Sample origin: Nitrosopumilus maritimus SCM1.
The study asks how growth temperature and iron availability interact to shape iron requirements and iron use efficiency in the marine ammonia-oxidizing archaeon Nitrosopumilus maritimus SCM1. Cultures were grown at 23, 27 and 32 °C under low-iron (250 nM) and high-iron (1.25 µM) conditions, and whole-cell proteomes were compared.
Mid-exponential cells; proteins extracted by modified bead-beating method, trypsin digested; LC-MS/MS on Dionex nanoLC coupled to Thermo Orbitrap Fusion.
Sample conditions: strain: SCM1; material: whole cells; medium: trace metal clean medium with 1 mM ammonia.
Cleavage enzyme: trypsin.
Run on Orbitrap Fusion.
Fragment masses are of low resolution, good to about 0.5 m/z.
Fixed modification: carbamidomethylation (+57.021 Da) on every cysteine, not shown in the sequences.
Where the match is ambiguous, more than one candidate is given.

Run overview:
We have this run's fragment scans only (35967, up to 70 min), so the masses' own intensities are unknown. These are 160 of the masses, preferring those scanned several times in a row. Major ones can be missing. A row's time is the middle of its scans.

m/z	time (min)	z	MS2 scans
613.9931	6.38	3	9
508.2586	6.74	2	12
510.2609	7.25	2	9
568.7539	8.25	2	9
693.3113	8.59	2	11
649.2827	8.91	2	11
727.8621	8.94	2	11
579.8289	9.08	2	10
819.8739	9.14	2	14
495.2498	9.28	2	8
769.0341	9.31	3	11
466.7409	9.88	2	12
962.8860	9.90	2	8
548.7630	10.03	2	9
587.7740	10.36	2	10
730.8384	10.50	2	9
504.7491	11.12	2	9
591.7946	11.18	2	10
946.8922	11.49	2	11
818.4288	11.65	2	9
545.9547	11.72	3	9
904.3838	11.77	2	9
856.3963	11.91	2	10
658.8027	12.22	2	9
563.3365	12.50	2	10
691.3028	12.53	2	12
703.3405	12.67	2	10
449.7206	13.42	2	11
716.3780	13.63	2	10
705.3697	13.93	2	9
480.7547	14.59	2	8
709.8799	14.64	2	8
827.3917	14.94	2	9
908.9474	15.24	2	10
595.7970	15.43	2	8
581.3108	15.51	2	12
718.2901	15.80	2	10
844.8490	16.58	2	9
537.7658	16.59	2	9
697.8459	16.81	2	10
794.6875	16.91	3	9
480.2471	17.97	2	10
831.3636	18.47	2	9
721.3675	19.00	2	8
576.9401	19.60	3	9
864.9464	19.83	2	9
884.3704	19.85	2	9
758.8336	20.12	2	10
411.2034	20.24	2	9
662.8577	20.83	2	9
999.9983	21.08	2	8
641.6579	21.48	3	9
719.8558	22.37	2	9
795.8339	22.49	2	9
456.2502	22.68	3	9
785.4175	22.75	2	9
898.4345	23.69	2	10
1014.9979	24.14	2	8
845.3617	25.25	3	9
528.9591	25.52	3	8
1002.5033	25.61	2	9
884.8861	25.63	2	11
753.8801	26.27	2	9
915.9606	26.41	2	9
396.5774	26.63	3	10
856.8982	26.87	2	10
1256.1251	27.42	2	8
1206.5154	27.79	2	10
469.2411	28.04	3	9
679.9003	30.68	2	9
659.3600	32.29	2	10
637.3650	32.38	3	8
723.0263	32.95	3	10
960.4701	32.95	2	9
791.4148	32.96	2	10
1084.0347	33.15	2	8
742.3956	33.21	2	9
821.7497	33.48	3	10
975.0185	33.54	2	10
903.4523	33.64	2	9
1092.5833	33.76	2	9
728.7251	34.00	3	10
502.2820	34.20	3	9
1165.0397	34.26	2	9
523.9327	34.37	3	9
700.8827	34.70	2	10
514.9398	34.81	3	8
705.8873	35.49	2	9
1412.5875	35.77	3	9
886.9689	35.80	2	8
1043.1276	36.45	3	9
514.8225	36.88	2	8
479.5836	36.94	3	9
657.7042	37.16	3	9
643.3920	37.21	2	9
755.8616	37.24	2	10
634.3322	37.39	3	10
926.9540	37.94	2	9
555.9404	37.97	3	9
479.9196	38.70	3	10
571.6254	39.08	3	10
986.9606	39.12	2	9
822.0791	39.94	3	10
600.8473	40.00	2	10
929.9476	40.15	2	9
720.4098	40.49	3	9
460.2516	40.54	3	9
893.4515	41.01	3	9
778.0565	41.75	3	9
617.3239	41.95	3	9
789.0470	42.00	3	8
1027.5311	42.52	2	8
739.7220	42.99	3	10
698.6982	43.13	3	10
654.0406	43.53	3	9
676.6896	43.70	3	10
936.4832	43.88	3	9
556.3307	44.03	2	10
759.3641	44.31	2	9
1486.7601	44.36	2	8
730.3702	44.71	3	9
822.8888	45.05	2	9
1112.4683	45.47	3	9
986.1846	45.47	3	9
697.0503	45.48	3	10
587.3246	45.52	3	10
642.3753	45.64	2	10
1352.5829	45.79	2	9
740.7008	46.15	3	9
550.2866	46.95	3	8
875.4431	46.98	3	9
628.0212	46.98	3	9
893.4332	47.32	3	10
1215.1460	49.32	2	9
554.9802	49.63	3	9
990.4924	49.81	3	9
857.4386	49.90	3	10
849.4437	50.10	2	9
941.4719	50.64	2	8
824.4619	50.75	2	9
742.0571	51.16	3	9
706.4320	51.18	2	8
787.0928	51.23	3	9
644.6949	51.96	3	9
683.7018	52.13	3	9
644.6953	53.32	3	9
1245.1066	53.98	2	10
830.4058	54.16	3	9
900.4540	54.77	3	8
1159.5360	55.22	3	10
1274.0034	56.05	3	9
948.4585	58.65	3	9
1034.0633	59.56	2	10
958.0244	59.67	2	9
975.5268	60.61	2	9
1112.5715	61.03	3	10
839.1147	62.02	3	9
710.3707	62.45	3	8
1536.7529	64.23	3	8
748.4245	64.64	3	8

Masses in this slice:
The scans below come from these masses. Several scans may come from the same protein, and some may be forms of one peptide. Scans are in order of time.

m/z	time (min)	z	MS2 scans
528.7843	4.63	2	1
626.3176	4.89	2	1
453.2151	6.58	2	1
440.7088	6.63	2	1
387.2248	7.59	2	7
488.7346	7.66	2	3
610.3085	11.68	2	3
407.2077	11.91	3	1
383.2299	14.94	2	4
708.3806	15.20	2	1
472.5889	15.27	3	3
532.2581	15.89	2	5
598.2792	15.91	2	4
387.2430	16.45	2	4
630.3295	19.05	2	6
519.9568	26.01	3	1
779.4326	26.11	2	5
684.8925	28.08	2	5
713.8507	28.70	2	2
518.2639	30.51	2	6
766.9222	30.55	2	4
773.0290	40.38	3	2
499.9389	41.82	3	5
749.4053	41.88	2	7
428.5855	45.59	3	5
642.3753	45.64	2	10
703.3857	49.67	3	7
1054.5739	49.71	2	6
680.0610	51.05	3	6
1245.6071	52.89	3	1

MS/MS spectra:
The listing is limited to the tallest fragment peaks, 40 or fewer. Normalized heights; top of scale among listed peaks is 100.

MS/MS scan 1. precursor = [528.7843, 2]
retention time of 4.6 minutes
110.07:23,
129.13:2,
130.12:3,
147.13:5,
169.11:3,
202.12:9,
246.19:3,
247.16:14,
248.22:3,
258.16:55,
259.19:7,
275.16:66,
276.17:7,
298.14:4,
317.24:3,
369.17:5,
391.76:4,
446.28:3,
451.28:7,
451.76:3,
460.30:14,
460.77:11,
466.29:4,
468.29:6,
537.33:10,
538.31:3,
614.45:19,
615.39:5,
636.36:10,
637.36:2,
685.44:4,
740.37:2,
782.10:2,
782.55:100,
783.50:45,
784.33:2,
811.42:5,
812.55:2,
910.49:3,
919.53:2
Peptide call: HHPAPAEAVK, probability 99%
Protein: Elongation factor 2 (fusA, A9A4F5)
Fragment matches: 782.55 -> y8; 275.16 -> b2; 783.50 -> y8 13C; 614.45 -> y6; 247.16 -> a2; 460.30 -> y9 2+; 811.42 -> b8; 615.39 -> y6 13C; 147.13 -> y1; 391.76 -> y8 2+; 685.44 -> y7; 317.24 -> y3; 446.28 -> y4; 246.19 -> y2; 130.12 -> y1-NH3; 910.49 -> b9; 740.37 -> b7; 812.55 -> b8 13C; 919.53 -> y9; 129.13 -> y1-H2O

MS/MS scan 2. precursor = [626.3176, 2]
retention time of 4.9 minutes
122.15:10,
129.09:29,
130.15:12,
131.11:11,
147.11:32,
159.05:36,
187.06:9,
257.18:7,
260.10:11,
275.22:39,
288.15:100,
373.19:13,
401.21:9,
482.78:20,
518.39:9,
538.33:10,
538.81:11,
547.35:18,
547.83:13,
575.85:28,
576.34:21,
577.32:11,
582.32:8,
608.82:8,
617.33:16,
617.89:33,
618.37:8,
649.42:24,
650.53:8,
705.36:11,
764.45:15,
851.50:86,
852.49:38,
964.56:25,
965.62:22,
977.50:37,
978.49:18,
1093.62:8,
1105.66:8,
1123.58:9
Peptide call: TGEISDMKDKK, probability 99%
Protein: Elongation factor 2 (fusA, A9A4F5)
Fragment matches: 288.15 -> b3; 851.50 -> y7; 275.22 -> y2; 852.49 -> y7 13C; 977.50 -> b9; 159.05 -> b2; 147.11 -> y1; 129.09 -> y1-H2O; 575.85 -> y10 2+; 964.56 -> y8; 649.42 -> y5; 482.78 -> y8 2+; 978.49 -> b9 13C; 547.35 -> y9 2+; 617.33 -> p-H2O 2+; 764.45 -> y6; 373.19 -> a4 or y3-NH3; 260.10 -> a3; 538.33 -> y9-H2O 2+; 401.21 -> b4; 518.39 -> y4; 650.53 -> y5 13C; 1093.62 -> y9; 1105.66 -> b10; 257.18 -> y2-H2O

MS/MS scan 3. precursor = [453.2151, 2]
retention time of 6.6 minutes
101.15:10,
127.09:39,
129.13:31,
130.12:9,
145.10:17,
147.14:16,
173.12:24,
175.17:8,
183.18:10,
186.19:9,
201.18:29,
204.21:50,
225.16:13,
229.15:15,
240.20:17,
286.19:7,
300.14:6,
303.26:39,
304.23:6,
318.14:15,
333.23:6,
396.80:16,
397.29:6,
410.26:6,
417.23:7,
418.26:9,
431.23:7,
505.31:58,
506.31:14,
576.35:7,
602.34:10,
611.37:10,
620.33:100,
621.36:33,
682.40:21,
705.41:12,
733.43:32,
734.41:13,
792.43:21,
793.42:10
Peptide call: GDLDSDVGK, probability 99%
Protein: Elongation factor 2 (fusA, A9A4F5)
Fragment matches: 620.33 -> y6; 505.31 -> y5; 204.21 -> y2; 303.26 -> y3; 621.36 -> y6 13C; 733.43 -> y7; 129.13 -> y1-H2O; 173.12 -> b2; 145.10 -> a2; 147.14 -> y1; 506.31 -> y5 13C; 734.41 -> y7 13C; 602.34 -> y6-H2O; 418.26 -> y4; 186.19 -> y2-H2O

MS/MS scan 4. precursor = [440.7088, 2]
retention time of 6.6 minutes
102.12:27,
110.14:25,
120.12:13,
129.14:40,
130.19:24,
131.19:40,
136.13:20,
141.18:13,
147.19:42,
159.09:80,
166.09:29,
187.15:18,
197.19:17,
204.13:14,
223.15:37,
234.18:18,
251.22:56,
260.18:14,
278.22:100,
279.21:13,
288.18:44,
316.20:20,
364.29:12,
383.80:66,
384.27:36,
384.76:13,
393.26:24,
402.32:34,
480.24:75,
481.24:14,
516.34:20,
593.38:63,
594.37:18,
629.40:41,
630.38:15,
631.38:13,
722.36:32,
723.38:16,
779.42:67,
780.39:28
Relative to scan 2, this peptide measures about 371.22 Da lighter. The peaks in common include that scan's b2, b3 and y1. Shifted by that mass: that scan's y5 to 278.22 (y2 here), y6 to 393.26 (y3 here), y7 to 480.24 (y4 here), y8 to 593.38 (y5 here), y9 to 722.36 (y6 here).
Peptide call: TGEISDMK, probability 99%
Protein: Elongation factor 2 (fusA, A9A4F5)
Fragment matches: 278.22 -> y2; 159.09 -> b2; 480.24 -> y4; 779.42 -> y7; 593.38 -> y5; 288.18 -> b3; 147.19 -> y1; 131.19 -> a2; 129.14 -> y1-H2O; 722.36 -> y6; 780.39 -> y7 13C; 393.26 -> y3; 594.37 -> y5 13C; 723.38 -> y6 13C; 481.24 -> y4 13C; 260.18 -> a3 or y2-H2O; 141.18 -> b2-H2O

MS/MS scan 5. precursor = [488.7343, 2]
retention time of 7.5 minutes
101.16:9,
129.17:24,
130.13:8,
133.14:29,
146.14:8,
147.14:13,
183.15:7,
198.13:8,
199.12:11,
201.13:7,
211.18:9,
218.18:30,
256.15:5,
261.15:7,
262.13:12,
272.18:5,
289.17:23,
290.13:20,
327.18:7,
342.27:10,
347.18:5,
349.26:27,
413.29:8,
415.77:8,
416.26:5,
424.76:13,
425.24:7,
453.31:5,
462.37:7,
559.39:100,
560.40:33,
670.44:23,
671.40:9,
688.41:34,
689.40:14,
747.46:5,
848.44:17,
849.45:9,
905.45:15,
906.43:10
Peptide call: AGCEPIMAK, probability 99%
Protein: Elongation factor 2 (fusA, A9A4F5)
Fragment matches: 559.39 -> y5; 688.41 -> y6; 560.40 -> y5 13C; 218.18 -> y2; 349.26 -> y3; 129.17 -> b2 or y1-H2O; 289.17 -> b3; 670.44 -> y6-H2O; 848.44 -> y7; 905.45 -> y8; 689.40 -> y6 13C; 147.14 -> y1; 424.76 -> y7 2+; 906.43 -> y8 13C; 101.16 -> a2; 849.45 -> y7 13C; 201.13 -> y2-NH3; 261.15 -> a3; 462.37 -> y4; 453.31 -> y8 2+

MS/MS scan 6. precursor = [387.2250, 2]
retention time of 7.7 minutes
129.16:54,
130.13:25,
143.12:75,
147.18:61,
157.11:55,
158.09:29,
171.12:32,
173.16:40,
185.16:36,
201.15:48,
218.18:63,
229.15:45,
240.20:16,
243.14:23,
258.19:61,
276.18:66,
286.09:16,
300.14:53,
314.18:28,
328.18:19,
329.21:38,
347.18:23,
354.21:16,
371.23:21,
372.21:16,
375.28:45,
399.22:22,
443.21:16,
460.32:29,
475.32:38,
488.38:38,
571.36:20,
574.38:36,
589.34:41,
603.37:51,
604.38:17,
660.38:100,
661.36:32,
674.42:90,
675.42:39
Peptide call: VADLVEK, probability 98%
Protein: Elongation factor 2 (fusA, A9A4F5)
Fragment matches: 674.42 -> y6; 143.12 -> a2; 276.18 -> y2; 258.19 -> a3; 147.18 -> y1; 129.16 -> y1-H2O; 603.37 -> y5; 375.28 -> y3; 675.42 -> y6 13C; 488.38 -> y4; 171.12 -> b2; 399.22 -> b4; 371.23 -> a4; 604.38 -> y5 13C; 286.09 -> b3

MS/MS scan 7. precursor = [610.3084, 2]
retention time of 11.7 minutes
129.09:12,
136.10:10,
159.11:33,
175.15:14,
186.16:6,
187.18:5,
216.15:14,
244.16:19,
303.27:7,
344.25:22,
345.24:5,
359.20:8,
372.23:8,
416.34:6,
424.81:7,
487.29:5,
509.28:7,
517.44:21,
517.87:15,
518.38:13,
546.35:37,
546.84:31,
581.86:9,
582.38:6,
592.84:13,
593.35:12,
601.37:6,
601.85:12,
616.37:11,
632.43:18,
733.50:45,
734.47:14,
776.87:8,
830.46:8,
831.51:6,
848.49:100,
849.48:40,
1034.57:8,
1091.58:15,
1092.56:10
Peptide call: GAGWDTDTIKR, probability 99%
Protein: Elongation factor 2 (fusA, A9A4F5)
Fragment matches: 848.49 -> y7; 733.50 -> y6; 849.48 -> y7 13C; 546.35 -> y9 2+; 159.11 -> Imm-W; 344.25 -> a4; 517.44 -> y4; 632.43 -> y5; 517.87 -> y8 2+; 1091.58 -> y9; 175.15 -> y1; 734.47 -> y6 13C; 129.09 -> b2; 1092.56 -> y9 13C; 581.86 -> y10 2+; 372.23 -> b4; 830.46 -> y7-H2O; 1034.57 -> y8; 424.81 -> y7 2+; 303.27 -> y2; 601.37 -> p-H2O 2+; 186.16 -> b3; 416.34 -> y3; 487.29 -> b5

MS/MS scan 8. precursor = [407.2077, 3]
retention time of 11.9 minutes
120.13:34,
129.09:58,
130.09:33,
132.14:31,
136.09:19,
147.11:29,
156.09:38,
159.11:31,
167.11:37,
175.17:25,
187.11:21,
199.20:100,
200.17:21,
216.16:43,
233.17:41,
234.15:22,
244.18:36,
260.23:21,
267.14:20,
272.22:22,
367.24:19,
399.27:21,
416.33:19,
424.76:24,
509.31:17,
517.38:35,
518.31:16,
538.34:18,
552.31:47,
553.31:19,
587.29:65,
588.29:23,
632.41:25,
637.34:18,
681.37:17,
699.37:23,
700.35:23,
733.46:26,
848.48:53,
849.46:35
The same neutral mass as scan 7, in a different charge state and at about the same time. Recurring here: that scan's b2, y1, y3, y4, y5, y6, y7 and y7 2+.
Peptide call: GAGWDTDTIKR, probability 99%
Protein: Elongation factor 2 (fusA, A9A4F5)
Fragment matches: 129.09 -> b2; 848.48 -> y7; 244.18 -> b5 2+; 849.46 -> y7 13C; 517.38 -> y4; 159.11 -> Imm-W; 733.46 -> y6; 175.17 -> y1; 632.41 -> y5; 424.76 -> y7 2+; 399.27 -> y3-NH3; 367.24 -> y6 2+; 416.33 -> y3; 518.31 -> y4 13C

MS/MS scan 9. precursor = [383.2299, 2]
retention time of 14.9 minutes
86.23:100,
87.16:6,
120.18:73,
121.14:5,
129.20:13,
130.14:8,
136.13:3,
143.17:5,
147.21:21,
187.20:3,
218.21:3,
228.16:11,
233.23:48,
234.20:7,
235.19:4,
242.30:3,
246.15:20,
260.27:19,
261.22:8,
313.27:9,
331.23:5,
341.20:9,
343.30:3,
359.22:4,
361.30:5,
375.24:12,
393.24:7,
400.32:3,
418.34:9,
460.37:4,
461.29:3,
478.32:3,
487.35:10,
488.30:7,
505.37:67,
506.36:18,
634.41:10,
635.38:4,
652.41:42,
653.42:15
Peptide call: LFSGTIK, probability 99%
Protein: Elongation factor 2 (fusA, A9A4F5)
Fragment matches: 120.18 -> Imm-F; 505.37 -> y5; 233.23 -> a2; 652.41 -> y6; 147.21 -> y1; 260.27 -> y2; 506.36 -> b5; 653.42 -> y6 13C; 129.20 -> y1-H2O; 634.41 -> y6-H2O; 487.35 -> y5-H2O; 418.34 -> y4; 261.22 -> b2; 361.30 -> y3; 331.23 -> b3-NH3; 478.32 -> a5; 242.30 -> y2-H2O; 400.32 -> y4-H2O; 343.30 -> y3-H2O

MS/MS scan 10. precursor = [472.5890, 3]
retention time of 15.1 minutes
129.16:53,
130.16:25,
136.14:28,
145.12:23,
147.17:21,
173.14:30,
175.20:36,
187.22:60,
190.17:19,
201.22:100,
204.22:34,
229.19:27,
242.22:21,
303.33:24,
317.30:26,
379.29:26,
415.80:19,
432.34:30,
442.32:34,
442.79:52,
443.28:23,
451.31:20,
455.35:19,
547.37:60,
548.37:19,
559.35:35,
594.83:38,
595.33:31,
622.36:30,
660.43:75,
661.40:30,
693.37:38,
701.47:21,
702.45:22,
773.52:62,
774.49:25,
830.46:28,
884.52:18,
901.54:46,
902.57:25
Peptide call: DGQTIQIIDEKR, probability 99%
Protein: Elongation factor 2 (fusA, A9A4F5)
Fragment matches: 660.43 -> y5; 773.52 -> y6; 547.37 -> y4; 901.54 -> y7; 175.20 -> y1; 173.14 -> b2; 622.36 -> y10 2+; 432.34 -> y3; 661.40 -> y5 13C; 902.57 -> y7 13C; 774.49 -> y6 13C; 303.33 -> y2; 145.12 -> a2; 451.31 -> y7 2+; 548.37 -> y4 13C; 884.52 -> y7-NH3

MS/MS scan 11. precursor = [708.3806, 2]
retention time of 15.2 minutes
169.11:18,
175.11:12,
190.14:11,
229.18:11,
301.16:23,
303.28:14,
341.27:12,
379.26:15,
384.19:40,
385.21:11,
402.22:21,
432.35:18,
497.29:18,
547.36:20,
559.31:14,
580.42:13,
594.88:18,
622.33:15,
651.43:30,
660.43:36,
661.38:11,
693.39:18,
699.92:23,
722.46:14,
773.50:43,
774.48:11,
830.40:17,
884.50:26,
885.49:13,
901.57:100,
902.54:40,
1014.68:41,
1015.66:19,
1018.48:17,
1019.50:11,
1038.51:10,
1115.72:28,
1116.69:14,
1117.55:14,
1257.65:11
The same neutral mass as scan 10, in a different charge state and at about the same time. Shared peaks include that scan's y1, y2, y3, y4, y5, y6, y7 and y10 2+.
Peptide call: DGQTIQIIDEKR, probability 99%
Protein: Elongation factor 2 (fusA, A9A4F5)
Fragment matches: 901.57 -> y7; 773.50 -> y6; 1014.68 -> y8; 902.54 -> y7 13C; 384.19 -> b4-H2O; 660.43 -> y5; 1115.72 -> y9; 884.50 -> y7-NH3; 301.16 -> b3; 402.22 -> b4; 547.36 -> y4; 1015.66 -> y8 13C; 497.29 -> b5-H2O; 432.35 -> y3; 622.33 -> y10 2+; 1116.69 -> y9 13C; 303.28 -> y2; 885.49 -> y7-NH3 13C; 175.11 -> y1; 661.38 -> y5 13C; 774.48 -> y6 13C

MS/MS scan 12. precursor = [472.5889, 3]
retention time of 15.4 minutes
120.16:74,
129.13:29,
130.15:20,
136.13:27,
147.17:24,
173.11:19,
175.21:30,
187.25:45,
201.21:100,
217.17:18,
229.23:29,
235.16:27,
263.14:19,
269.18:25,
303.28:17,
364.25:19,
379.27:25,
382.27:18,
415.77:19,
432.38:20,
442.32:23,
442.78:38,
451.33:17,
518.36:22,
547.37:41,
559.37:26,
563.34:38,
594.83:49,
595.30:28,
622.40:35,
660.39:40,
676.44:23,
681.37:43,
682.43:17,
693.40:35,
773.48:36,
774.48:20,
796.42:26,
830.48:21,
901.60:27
Same precursor as scan 10 and at about the same time. Recurring here: scan 10's y2, y3, y4, y5, y6, y7, y7 2+ and y10 2+.
Peptide call: DGQTIQIIDEKR, probability 99%
Protein: Elongation factor 2 (fusA, A9A4F5)
Fragment matches: 547.37 -> y4; 660.39 -> y5; 773.48 -> y6; 622.40 -> y10 2+; 175.21 -> y1; 901.60 -> y7; 442.32 -> y7-H2O 2+; 774.48 -> y6 13C; 432.38 -> y3; 173.11 -> b2; 451.33 -> y7 2+; 303.28 -> y2

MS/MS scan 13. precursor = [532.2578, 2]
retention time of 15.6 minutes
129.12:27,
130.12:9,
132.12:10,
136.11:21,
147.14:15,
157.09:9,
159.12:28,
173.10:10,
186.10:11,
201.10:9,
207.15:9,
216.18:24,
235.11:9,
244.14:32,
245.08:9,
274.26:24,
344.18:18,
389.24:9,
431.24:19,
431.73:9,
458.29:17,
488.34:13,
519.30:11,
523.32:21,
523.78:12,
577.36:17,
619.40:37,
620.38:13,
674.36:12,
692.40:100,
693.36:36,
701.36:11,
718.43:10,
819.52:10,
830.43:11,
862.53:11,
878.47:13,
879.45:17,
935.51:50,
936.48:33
Relative to scan 8, the neutral mass is about 156.10 Da lighter. Shared peaks include scan 8's b2. Shifted by that mass: scan 8's y6 to 577.36 (y5 here), y7 to 692.40 (y6 here).
Peptide call: GAGWDTDTIK, probability 99%
Protein: Elongation factor 2 (fusA, A9A4F5)
Fragment matches: 692.40 -> y6; 935.51 -> y8; 693.36 -> y6 13C; 936.48 -> y8 13C; 159.12 -> Imm-W; 129.12 -> b2; 523.32 -> p-H2O 2+; 344.18 -> a4; 577.36 -> y5; 458.29 -> y4-H2O; 147.14 -> y1; 878.47 -> y7; 674.36 -> y6-H2O; 186.10 -> b3

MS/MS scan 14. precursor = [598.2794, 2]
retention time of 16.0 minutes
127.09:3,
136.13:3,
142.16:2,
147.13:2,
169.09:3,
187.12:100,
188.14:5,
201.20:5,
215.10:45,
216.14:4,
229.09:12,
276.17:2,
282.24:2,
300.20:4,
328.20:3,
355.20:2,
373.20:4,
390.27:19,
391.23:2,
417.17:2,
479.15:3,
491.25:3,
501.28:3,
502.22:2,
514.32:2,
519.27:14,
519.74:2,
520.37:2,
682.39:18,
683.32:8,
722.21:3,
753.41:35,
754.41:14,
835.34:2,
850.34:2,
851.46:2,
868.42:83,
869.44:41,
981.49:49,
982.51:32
Peptide call: DVIDAYENEK, probability 99%
Protein: Elongation factor 2 (fusA, A9A4F5)
Fragment matches: 187.12 -> a2; 868.42 -> y7; 981.49 -> y8; 215.10 -> b2; 869.44 -> y7 13C; 753.41 -> y6; 982.51 -> y8 13C; 390.27 -> y3; 682.39 -> y5; 754.41 -> y6 13C; 519.27 -> y4; 683.32 -> y5 13C; 373.20 -> y3-NH3; 300.20 -> a3; 491.25 -> y8 2+; 136.13 -> Imm-Y; 501.28 -> y4-H2O; 328.20 -> b3; 391.23 -> y3 13C; 850.34 -> y7-H2O; 276.17 -> y2; 147.13 -> y1; 514.32 -> b5

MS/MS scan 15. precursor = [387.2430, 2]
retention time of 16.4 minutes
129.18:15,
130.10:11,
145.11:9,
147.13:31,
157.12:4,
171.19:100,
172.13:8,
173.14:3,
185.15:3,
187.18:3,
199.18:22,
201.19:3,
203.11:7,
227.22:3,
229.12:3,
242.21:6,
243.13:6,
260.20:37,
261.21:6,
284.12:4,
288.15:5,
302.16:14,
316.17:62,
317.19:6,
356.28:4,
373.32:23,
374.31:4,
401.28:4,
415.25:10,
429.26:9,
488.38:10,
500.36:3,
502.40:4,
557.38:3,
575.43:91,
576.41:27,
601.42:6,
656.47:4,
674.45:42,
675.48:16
Peptide call: VVSDLLK, probability 99%
Protein: Elongation factor 2 (fusA, A9A4F5)
Fragment matches: 171.19 -> a2; 575.43 -> y5; 674.45 -> y6; 260.20 -> y2; 147.13 -> y1; 576.41 -> y5 13C; 373.32 -> y3; 199.18 -> b2; 675.48 -> y6 13C; 129.18 -> y1-H2O; 488.38 -> y4; 243.13 -> y2-NH3; 242.21 -> y2-H2O; 356.28 -> y3-NH3; 374.31 -> y3 13C; 401.28 -> b4; 656.47 -> y6-H2O; 557.38 -> y5-H2O

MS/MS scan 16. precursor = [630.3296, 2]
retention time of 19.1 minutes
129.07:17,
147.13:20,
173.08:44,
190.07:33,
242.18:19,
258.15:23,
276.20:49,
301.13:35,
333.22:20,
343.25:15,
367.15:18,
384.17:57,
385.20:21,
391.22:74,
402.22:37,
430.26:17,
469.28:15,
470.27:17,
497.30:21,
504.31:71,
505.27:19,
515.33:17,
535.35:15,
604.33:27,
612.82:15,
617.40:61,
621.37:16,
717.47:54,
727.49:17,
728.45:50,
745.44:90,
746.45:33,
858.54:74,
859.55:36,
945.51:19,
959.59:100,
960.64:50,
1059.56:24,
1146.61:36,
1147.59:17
Against scan 12, the neutral mass is about 156.10 Da lighter. Recurring here: scan 12's b2. Shifted by that mass: that scan's y2 to 147.13 (y1 here), y3 to 276.20 (y2 here), y4 to 391.22 (y3 here), y5 to 504.31 (y4 here), y6 to 617.40 (y5 here).
Peptide call: DGQTIQIIDEK, probability 99%
Protein: Elongation factor 2 (fusA, A9A4F5)
Fragment matches: 959.59 -> y8; 745.44 -> y6; 858.54 -> y7; 391.22 -> y3; 504.31 -> y4; 617.40 -> y5; 384.17 -> b4-H2O; 728.45 -> y6-NH3 or a7; 960.64 -> y8 13C; 276.20 -> y2; 173.08 -> b2; 402.22 -> b4; 859.55 -> y7 13C; 301.13 -> b3; 746.45 -> y6 13C; 258.15 -> y2-H2O; 497.30 -> b5-H2O; 147.13 -> y1; 505.27 -> y4 13C; 129.07 -> y1-H2O; 727.49 -> y6-H2O; 515.33 -> b5; 621.37 -> p-H2O 2+; 535.35 -> y9-H2O 2+

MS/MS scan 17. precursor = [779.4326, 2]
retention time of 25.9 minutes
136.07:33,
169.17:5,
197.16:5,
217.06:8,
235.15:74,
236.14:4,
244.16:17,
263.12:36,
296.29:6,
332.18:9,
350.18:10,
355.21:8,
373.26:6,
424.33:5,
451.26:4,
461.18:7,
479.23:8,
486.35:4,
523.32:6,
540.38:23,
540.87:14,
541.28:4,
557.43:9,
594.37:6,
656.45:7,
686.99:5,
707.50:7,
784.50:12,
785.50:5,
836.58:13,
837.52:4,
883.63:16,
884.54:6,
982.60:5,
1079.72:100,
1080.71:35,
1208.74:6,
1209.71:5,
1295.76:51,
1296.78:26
Peptide call: YVSEPVVQVAIEPK, probability 99%
Protein: Elongation factor 2 (fusA, A9A4F5)
Fragment matches: 1079.72 -> y10; 235.15 -> a2; 1295.76 -> y12; 263.12 -> b2; 1080.71 -> y10 13C; 1296.78 -> y12 13C; 540.38 -> y5-NH3 or y10 2+; 244.16 -> y2; 883.63 -> y8; 784.50 -> y7; 350.18 -> b3; 557.43 -> y5; 332.18 -> b3-H2O; 355.21 -> y3-H2O; 479.23 -> b4; 461.18 -> b4-H2O; 656.45 -> y6; 1208.74 -> y11; 373.26 -> y3; 1209.71 -> y11 13C; 785.50 -> y7 13C; 982.60 -> y9; 451.26 -> a4; 486.35 -> y4

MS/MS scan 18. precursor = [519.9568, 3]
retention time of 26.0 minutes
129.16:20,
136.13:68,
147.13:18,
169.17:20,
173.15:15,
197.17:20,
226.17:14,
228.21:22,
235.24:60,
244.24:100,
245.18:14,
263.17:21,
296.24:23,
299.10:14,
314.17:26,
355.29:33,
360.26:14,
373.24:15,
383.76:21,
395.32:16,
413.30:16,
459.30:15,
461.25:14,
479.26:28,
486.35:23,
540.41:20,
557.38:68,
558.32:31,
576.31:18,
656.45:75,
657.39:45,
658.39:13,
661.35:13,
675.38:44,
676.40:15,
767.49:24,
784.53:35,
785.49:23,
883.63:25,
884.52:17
Same neutral mass as scan 17, in a different charge state and at about the same time. Recurring here: scan 17's b4, y2, y3, y4, y5, y6, y7 and y8.
Peptide call: YVSEPVVQVAIEPK, probability 99%
Protein: Elongation factor 2 (fusA, A9A4F5)
Fragment matches: 244.24 -> y2; 656.45 -> y6; 557.38 -> y5; 136.13 -> Imm-Y; 235.24 -> a2; 675.38 -> b6; 784.53 -> y7; 355.29 -> y3-H2O; 558.32 -> y5 13C; 479.26 -> b4; 883.63 -> y8; 767.49 -> y7-NH3; 486.35 -> y4; 785.49 -> y7 13C; 383.76 -> y7-H2O 2+; 263.17 -> b2; 129.16 -> y1-H2O; 540.41 -> y10 2+; 147.13 -> y1; 576.31 -> b5; 676.40 -> b6 13C; 373.24 -> y3; 226.17 -> y2-H2O; 461.25 -> b4-H2O

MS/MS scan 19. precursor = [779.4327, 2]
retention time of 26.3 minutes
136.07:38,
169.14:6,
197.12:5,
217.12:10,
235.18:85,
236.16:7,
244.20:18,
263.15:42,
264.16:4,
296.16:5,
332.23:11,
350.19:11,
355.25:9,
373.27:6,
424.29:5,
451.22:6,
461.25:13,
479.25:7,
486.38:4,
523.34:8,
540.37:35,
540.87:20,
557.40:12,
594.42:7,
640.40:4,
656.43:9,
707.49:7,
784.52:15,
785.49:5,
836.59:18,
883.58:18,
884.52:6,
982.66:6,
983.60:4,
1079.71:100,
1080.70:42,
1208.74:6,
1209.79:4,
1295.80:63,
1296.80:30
The same precursor as scan 17 and at about the same time. The peaks in common include scan 17's y5, y6, y7, y8, y9, y10, y11 and y12.
Peptide call: YVSEPVVQVAIEPK, probability 99%
Protein: Elongation factor 2 (fusA, A9A4F5)
Fragment matches: 1079.71 -> y10; 235.18 -> a2; 1295.80 -> y12; 263.15 -> b2; 1080.70 -> y10 13C; 540.37 -> y10 2+ or y5-NH3; 1296.80 -> y12 13C; 244.20 -> y2; 883.58 -> y8; 784.52 -> y7; 461.25 -> b4-H2O; 557.40 -> y5; 350.19 -> b3; 332.23 -> b3-H2O; 355.25 -> y3-H2O; 656.43 -> y6; 479.25 -> b4; 373.27 -> y3; 982.66 -> y9; 1208.74 -> y11; 451.22 -> a4; 785.49 -> y7 13C; 1209.79 -> y11 13C; 486.38 -> y4

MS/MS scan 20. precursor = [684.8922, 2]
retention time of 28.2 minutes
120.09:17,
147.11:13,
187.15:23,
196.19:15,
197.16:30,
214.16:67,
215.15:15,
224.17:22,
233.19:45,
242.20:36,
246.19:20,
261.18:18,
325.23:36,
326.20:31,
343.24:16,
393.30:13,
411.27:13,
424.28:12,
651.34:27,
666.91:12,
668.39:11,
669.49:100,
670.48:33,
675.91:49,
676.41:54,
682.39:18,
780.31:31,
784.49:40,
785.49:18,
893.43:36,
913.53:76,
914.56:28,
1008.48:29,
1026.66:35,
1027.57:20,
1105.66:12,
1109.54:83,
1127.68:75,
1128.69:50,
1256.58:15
Peptide call: QLTIEDPNLVVK, probability 99%
Protein: Elongation factor 2 (fusA, A9A4F5)
Fragment matches: 669.49 -> y6; 913.53 -> y8; 1127.68 -> y10; 214.16 -> a2; 1128.69 -> y10 13C; 675.91 -> p-H2O 2+; 784.49 -> y7; 893.43 -> b8-H2O; 242.20 -> b2; 325.23 -> b3-H2O; 1026.66 -> y9; 670.48 -> y6 13C; 914.56 -> y8 13C; 224.17 -> b2-H2O; 1027.57 -> y9 13C; 246.19 -> y2; 682.39 -> b6-H2O; 785.49 -> y7 13C; 343.24 -> b3; 147.11 -> y1; 1105.66 -> b10-H2O

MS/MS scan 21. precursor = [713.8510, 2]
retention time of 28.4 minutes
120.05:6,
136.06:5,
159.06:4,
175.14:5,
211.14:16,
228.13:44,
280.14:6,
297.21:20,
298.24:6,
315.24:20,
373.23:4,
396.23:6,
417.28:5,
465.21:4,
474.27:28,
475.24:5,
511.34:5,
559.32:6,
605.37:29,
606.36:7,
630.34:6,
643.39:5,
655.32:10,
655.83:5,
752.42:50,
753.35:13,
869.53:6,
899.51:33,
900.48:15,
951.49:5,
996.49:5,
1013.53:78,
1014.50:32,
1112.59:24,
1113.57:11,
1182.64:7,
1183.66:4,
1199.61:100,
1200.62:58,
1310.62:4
Peptide call: VQSVNFFMGNQR, probability 99%
Protein: Elongation factor 2 (fusA, A9A4F5)
Fragment matches: 1199.61 -> y10; 1013.53 -> y8; 1200.62 -> y10 13C; 752.42 -> y6; 228.13 -> b2; 899.51 -> y7; 1014.50 -> y8 13C; 605.37 -> y5; 474.27 -> y4; 1112.59 -> y9; 297.21 -> b3-H2O; 315.24 -> b3; 211.14 -> b2-NH3; 900.48 -> y7 13C; 753.35 -> y6 13C; 1113.57 -> y9 13C; 655.32 -> y11-H2O 2+; 606.36 -> y5 13C; 1182.64 -> y10-NH3; 120.05 -> Imm-F; 396.23 -> b4-H2O; 511.34 -> b5-NH3; 475.24 -> y4 13C; 417.28 -> y3; 175.14 -> y1; 996.49 -> y8-NH3; 1183.66 -> y10-NH3 13C; 1310.62 -> y11-NH3

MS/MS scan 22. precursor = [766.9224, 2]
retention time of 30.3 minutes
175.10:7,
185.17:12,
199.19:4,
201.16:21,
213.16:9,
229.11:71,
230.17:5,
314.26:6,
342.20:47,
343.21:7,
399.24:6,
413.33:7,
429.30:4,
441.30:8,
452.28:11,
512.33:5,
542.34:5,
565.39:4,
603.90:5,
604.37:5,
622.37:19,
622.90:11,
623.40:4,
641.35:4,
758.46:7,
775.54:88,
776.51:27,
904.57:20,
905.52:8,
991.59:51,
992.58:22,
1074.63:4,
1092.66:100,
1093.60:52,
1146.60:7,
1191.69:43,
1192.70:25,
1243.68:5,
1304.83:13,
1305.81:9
Peptide call: VEIVTSEPLINYR, probability 99%
Protein: Elongation factor 2 (fusA, A9A4F5)
Fragment matches: 1092.66 -> y9; 775.54 -> y6; 229.11 -> b2; 1093.60 -> y9 13C; 991.59 -> y8; 342.20 -> b3; 1191.69 -> y10; 776.51 -> y6 13C; 1192.70 -> y10 13C; 992.58 -> y8 13C; 201.16 -> a2; 904.57 -> y7; 1304.83 -> y11; 452.28 -> y3; 1305.81 -> y11 13C; 905.52 -> y7 13C; 441.30 -> b4; 175.10 -> y1; 413.33 -> a4; 314.26 -> a3; 542.34 -> b5; 1074.63 -> y9-H2O; 565.39 -> y4

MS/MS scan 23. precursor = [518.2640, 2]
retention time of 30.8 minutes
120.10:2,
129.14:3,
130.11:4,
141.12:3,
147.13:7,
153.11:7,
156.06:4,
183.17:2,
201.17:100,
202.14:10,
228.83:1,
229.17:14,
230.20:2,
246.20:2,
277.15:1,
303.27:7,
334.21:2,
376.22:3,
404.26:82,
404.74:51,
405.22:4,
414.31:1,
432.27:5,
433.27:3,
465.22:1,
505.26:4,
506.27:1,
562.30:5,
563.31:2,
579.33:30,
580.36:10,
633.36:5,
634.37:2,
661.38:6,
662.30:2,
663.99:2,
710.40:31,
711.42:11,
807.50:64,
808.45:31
Peptide call: DIPMFEGVK, probability 99%
Protein: Elongation factor 2 (fusA, A9A4F5)
Fragment matches: 201.17 -> a2; 404.26 -> y7 2+; 807.50 -> y7; 710.40 -> y6; 808.45 -> y7 13C; 579.33 -> y5; 229.17 -> b2; 711.42 -> y6 13C; 580.36 -> y5 13C; 303.27 -> y3; 147.13 -> y1; 562.30 -> y5-NH3; 432.27 -> y4; 130.11 -> y1-NH3; 129.14 -> y1-H2O; 120.10 -> Imm-F; 246.20 -> y2; 563.31 -> y5-NH3 13C; 414.31 -> y4-H2O

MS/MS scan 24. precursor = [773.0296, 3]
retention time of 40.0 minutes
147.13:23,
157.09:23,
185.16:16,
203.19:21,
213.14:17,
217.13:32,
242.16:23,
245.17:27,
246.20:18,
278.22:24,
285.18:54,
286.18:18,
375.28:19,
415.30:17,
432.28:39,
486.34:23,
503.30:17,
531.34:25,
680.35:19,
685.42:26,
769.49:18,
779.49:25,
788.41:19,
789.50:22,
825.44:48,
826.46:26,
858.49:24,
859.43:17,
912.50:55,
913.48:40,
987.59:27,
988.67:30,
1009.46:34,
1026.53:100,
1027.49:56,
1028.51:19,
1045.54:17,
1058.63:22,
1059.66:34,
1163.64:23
Peptide call: GVQFVQESTDSINSGFDEVMK, probability 99%
Protein: Elongation factor 2 (fusA, A9A4F5)
Fragment matches: 1026.53 -> y9; 1027.49 -> y9 13C; 912.50 -> y8; 285.18 -> b3; 825.44 -> y7; 913.48 -> y8 13C; 432.28 -> b4; 1009.46 -> y9-NH3; 826.46 -> y7 13C; 531.34 -> b5; 858.49 -> b8-NH3; 278.22 -> y2; 157.09 -> b2; 147.13 -> y1; 788.41 -> b7; 859.43 -> b8-NH3 13C; 415.30 -> b4-NH3; 503.30 -> a5

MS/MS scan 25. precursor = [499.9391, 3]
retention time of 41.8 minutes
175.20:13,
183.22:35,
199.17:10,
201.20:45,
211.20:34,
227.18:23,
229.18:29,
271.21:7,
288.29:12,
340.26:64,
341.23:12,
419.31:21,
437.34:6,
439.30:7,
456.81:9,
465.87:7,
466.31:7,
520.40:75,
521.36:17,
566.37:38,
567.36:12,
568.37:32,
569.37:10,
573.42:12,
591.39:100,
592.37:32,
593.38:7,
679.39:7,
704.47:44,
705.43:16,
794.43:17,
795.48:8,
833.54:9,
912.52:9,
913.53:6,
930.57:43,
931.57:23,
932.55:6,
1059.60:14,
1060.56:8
Peptide call: VEPLEPEIATMLR, probability 99%
Protein: Elongation factor 2 (fusA, A9A4F5)
Fragment matches: 591.39 -> y5; 520.40 -> y4; 201.20 -> a2; 704.47 -> y6; 930.57 -> y8; 211.20 -> b2-H2O; 568.37 -> b5; 592.37 -> y5 13C; 229.18 -> b2; 931.57 -> y8 13C; 419.31 -> y3; 521.36 -> y4 13C; 794.43 -> b7; 705.43 -> y6 13C; 1059.60 -> y9; 175.20 -> y1; 573.42 -> y5-H2O; 288.29 -> y2; 569.37 -> b5 13C; 456.81 -> y8-H2O 2+; 833.54 -> y7; 912.52 -> y8-H2O; 1060.56 -> y9 13C; 795.48 -> b7 13C; 465.87 -> y8 2+; 439.30 -> b4; 271.21 -> y2-NH3

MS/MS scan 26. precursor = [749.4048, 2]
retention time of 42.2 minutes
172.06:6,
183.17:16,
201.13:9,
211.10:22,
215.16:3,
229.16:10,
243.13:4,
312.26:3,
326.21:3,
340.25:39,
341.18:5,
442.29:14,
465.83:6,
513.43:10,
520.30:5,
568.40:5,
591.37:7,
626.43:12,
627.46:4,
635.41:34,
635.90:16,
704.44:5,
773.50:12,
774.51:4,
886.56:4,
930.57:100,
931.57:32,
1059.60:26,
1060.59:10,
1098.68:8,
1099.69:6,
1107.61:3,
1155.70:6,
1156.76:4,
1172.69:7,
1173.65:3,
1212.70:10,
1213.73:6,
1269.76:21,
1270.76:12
Same neutral mass as scan 25, at another charge and at about the same time. Recurring here: scan 25's b2, b5, y4, y5, y6, y8, y8 2+ and y9.
Peptide call: VEPLEPEIATMLR, probability 99%
Protein: Elongation factor 2 (fusA, A9A4F5)
Fragment matches: 930.57 -> y8; 635.41 -> y11 2+; 931.57 -> y8 13C; 1059.60 -> y9; 211.10 -> b2-H2O; 1269.76 -> y11; 626.43 -> y11-H2O 2+; 1270.76 -> y11 13C; 1060.59 -> y9 13C; 229.16 -> b2; 201.13 -> a2; 591.37 -> y5; 1172.69 -> y10; 1155.70 -> y10-NH3; 465.83 -> y8 2+; 704.44 -> y6; 520.30 -> y4; 568.40 -> b5; 1156.76 -> y10-NH3 13C; 1173.65 -> y10 13C; 326.21 -> b3

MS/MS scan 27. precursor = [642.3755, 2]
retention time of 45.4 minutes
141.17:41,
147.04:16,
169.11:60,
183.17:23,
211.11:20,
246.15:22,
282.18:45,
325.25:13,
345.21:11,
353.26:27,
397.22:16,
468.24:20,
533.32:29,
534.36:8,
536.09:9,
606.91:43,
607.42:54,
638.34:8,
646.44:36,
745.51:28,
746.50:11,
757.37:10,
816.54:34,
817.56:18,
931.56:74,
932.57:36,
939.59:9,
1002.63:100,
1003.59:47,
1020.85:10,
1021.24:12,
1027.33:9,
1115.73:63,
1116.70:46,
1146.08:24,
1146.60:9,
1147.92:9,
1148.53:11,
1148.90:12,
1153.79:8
Peptide call: APLADAVLGMVVK, probability 99%
Protein: Elongation factor 2 (fusA, A9A4F5)
Fragment matches: 1002.63 -> y10; 931.56 -> y9; 1115.73 -> y11; 169.11 -> b2; 1003.59 -> y10 13C; 1116.70 -> y11 13C; 282.18 -> b3; 606.91 -> y12 2+; 141.17 -> a2; 932.57 -> y9 13C; 646.44 -> y6; 816.54 -> y8; 533.32 -> y5; 745.51 -> y7; 353.26 -> b4; 246.15 -> y2; 468.24 -> b5; 817.56 -> y8 13C; 147.04 -> y1; 325.25 -> a4; 746.50 -> y7 13C; 345.21 -> y3; 939.59 -> b10; 534.36 -> y5 13C; 638.34 -> b7

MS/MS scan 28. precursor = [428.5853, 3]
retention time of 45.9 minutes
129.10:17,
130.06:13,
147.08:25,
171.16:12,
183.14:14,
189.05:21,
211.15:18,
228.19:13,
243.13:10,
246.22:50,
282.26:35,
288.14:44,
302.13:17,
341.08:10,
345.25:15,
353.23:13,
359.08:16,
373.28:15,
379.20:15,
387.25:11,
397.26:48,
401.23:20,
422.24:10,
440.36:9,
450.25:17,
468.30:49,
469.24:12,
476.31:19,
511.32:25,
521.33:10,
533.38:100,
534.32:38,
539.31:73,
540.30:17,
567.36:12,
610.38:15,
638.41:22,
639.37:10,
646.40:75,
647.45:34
The same neutral mass as scan 27, at another charge. The peaks in common include that scan's b4, b5, b7, y1, y2, y3, y5 and y6.
Peptide call: APLADAVLGMVVK, probability 99%
Protein: Elongation factor 2 (fusA, A9A4F5)
Fragment matches: 533.38 -> y5; 646.40 -> y6; 539.31 -> b6; 246.22 -> y2; 468.30 -> b5; 534.32 -> y5 13C; 282.26 -> b3; 647.45 -> y6 13C; 147.08 -> y1; 638.41 -> b7; 476.31 -> y4; 450.25 -> b5-H2O; 540.30 -> b6 13C; 129.10 -> y1-H2O; 345.25 -> y3; 373.28 -> y7 2+; 353.23 -> b4; 228.19 -> y2-H2O; 469.24 -> b5 13C; 521.33 -> b6-H2O; 639.37 -> b7 13C

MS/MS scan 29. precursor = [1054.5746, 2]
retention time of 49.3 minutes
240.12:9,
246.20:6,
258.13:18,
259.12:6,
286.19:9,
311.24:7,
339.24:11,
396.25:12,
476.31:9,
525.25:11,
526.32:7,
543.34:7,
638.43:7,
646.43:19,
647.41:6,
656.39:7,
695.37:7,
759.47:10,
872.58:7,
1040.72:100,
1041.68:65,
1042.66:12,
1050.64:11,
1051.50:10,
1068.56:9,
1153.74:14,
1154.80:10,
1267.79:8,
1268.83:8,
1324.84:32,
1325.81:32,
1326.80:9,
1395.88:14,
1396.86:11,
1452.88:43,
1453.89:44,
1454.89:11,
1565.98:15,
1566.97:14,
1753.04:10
Peptide call: EQVGELGAGNIPALLGLTEAR, probability 99%
Protein: Elongation factor 2 (fusA, A9A4F5)
Fragment matches: 1040.72 -> y10; 1041.68 -> y10 13C; 1453.89 -> y15 13C; 1452.88 -> y15; 1324.84 -> y13; 1325.81 -> y13 13C; 646.43 -> y6; 258.13 -> b2; 1565.98 -> y16; 1395.88 -> y14; 1566.97 -> y16 13C; 1153.74 -> y11; 396.25 -> b4-H2O; 525.25 -> b5-H2O; 339.24 -> b3-H2O; 1396.86 -> y14 13C; 1050.64 -> b11-H2O; 1154.80 -> y11 13C; 759.47 -> y7; 1068.56 -> b11; 240.12 -> b2-H2O; 476.31 -> y4; 1267.79 -> y12; 1268.83 -> y12 13C; 872.58 -> y8; 656.39 -> b6; 543.34 -> b5; 638.43 -> b6-H2O; 695.37 -> b7-H2O; 647.41 -> y6 13C; 246.20 -> y2

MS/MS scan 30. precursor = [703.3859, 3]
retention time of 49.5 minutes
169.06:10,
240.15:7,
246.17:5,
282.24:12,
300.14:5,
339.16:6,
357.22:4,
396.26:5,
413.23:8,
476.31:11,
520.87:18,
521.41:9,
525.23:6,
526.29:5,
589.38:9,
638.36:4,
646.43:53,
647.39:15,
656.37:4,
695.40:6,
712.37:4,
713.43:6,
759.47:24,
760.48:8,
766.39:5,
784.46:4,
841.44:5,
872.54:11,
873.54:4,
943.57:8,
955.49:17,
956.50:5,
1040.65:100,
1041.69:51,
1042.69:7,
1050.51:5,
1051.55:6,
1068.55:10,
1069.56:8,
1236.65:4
The same neutral mass as scan 29, at another charge and at about the same time. Recurring here: scan 29's b6, b11, y2, y4, y6, y7, y8 and y10.
Peptide call: EQVGELGAGNIPALLGLTEAR, probability 99%
Protein: Elongation factor 2 (fusA, A9A4F5)
Fragment matches: 1040.65 -> y10; 646.43 -> y6; 1041.69 -> y10 13C; 759.47 -> y7; 520.87 -> y10 2+; 955.49 -> b10; 647.39 -> y6 13C; 476.31 -> y4; 872.54 -> y8; 1068.55 -> b11; 589.38 -> y5; 1069.56 -> b11 13C; 943.57 -> y9; 240.15 -> b2-H2O; 695.40 -> b7-H2O; 339.16 -> b3-H2O; 525.23 -> b5-H2O; 1051.55 -> b11-NH3; 713.43 -> b7; 1050.51 -> b11-H2O; 246.17 -> y2; 841.44 -> b9; 396.26 -> b4-H2O; 766.39 -> b8-H2O; 956.50 -> b10 13C; 1236.65 -> b13; 784.46 -> b8; 873.54 -> y8 13C; 638.36 -> b6-H2O; 656.37 -> b6

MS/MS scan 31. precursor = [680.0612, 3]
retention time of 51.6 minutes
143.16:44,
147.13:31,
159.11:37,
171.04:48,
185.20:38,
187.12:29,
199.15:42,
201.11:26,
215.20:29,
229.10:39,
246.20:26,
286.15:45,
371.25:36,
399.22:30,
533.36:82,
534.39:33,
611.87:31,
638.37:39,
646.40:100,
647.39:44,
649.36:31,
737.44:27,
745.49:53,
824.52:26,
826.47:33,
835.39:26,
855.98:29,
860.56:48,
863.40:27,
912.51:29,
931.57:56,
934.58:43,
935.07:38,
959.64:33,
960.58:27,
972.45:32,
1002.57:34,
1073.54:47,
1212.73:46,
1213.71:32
Relative to scan 27, this peptide measures about 754.43 Da heavier. Shared peaks include scan 27's y1, y2, y5, y6, y7, y9 and y10.
Peptide call: VADLVEKAPLADAVLGMVVK, probability 99%
Protein: Elongation factor 2 (fusA, A9A4F5)
Fragment matches: 646.40 -> y6; 533.36 -> y5; 931.57 -> y9; 745.49 -> y7; 171.04 -> b2; 1212.73 -> y12; 286.15 -> b3; 143.16 -> a2; 934.58 -> y18 2+; 638.37 -> b13-H2O 2+; 1002.57 -> y10; 826.47 -> b8; 534.39 -> y5 13C; 1213.71 -> y12 13C; 611.87 -> b12 2+; 147.13 -> y1; 399.22 -> b4; 737.44 -> b7-H2O; 246.20 -> y2

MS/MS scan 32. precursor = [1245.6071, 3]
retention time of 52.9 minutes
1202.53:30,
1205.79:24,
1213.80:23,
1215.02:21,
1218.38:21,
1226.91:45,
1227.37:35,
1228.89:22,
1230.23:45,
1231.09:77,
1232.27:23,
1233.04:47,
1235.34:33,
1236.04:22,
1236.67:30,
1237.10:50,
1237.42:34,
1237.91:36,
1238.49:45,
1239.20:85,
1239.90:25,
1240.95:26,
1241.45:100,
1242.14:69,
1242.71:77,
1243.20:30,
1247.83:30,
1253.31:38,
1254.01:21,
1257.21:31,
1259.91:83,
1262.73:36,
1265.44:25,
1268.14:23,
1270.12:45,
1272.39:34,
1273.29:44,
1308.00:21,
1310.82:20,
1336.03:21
Peptide call: FDSRGNVLINGTKGVQFVQESTDSINSGFDEVM[+15.9949]K, probability 60%
Protein: Elongation factor 2 (fusA, A9A4F5), if the peptide is right
Fragment matches: 1242.71 -> y11; 1231.09 -> y22 2+; 1239.90 -> p-H2O 3+

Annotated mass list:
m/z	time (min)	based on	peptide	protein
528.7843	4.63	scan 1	HHPAPAEAVK	fusA
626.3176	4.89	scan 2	TGEISDMKDKK	fusA
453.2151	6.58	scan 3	GDLDSDVGK	fusA
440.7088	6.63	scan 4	TGEISDMK	fusA
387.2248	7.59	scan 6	VADLVEK	fusA
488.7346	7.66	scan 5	AGCEPIMAK	fusA
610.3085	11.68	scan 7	GAGWDTDTIKR	fusA
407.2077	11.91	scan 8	GAGWDTDTIKR	fusA
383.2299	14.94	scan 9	LFSGTIK	fusA
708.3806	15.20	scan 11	DGQTIQIIDEKR	fusA
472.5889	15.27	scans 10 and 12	DGQTIQIIDEKR	fusA
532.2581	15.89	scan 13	GAGWDTDTIK	fusA
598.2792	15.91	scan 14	DVIDAYENEK	fusA
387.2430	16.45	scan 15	VVSDLLK	fusA
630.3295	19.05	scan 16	DGQTIQIIDEK	fusA
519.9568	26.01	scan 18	YVSEPVVQVAIEPK	fusA
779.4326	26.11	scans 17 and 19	YVSEPVVQVAIEPK	fusA
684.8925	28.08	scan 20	QLTIEDPNLVVK	fusA
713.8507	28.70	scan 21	VQSVNFFMGNQR	fusA
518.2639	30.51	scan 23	DIPMFEGVK	fusA
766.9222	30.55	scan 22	VEIVTSEPLINYR	fusA
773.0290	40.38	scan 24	GVQFVQESTDSINSGFDEVMK	fusA
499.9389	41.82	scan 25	VEPLEPEIATMLR	fusA
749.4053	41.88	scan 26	VEPLEPEIATMLR	fusA
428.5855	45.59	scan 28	APLADAVLGMVVK	fusA
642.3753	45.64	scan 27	APLADAVLGMVVK	fusA
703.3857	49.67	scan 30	EQVGELGAGNIPALLGLTEAR	fusA
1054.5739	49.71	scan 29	EQVGELGAGNIPALLGLTEAR	fusA
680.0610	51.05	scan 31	VADLVEKAPLADAVLGMVVK	fusA
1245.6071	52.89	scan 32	FDSRGNVLINGTKGVQFVQESTDSINSGFDEVM[+15.9949]K (uncertain)	fusA, if the peptide is right

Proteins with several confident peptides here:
- Scans 1, 2, 3, 4, 5, 6, 7, 8, 9, 10, 11, 12, 13, 14, 15, 16, 17, 18, 19, 20, 21, 22, 23, 24, 25, 26, 27, 28, 29, 30 and 31: 23 peptides of Elongation factor 2 (fusA, A9A4F5). These scans cover residues 224-263, 272-280, 312-330, 334-366, 376-398, 412-423, 453-465, 470-478, 490-531 and 548-568 of its 730 residues. Scan 32 may belong here too.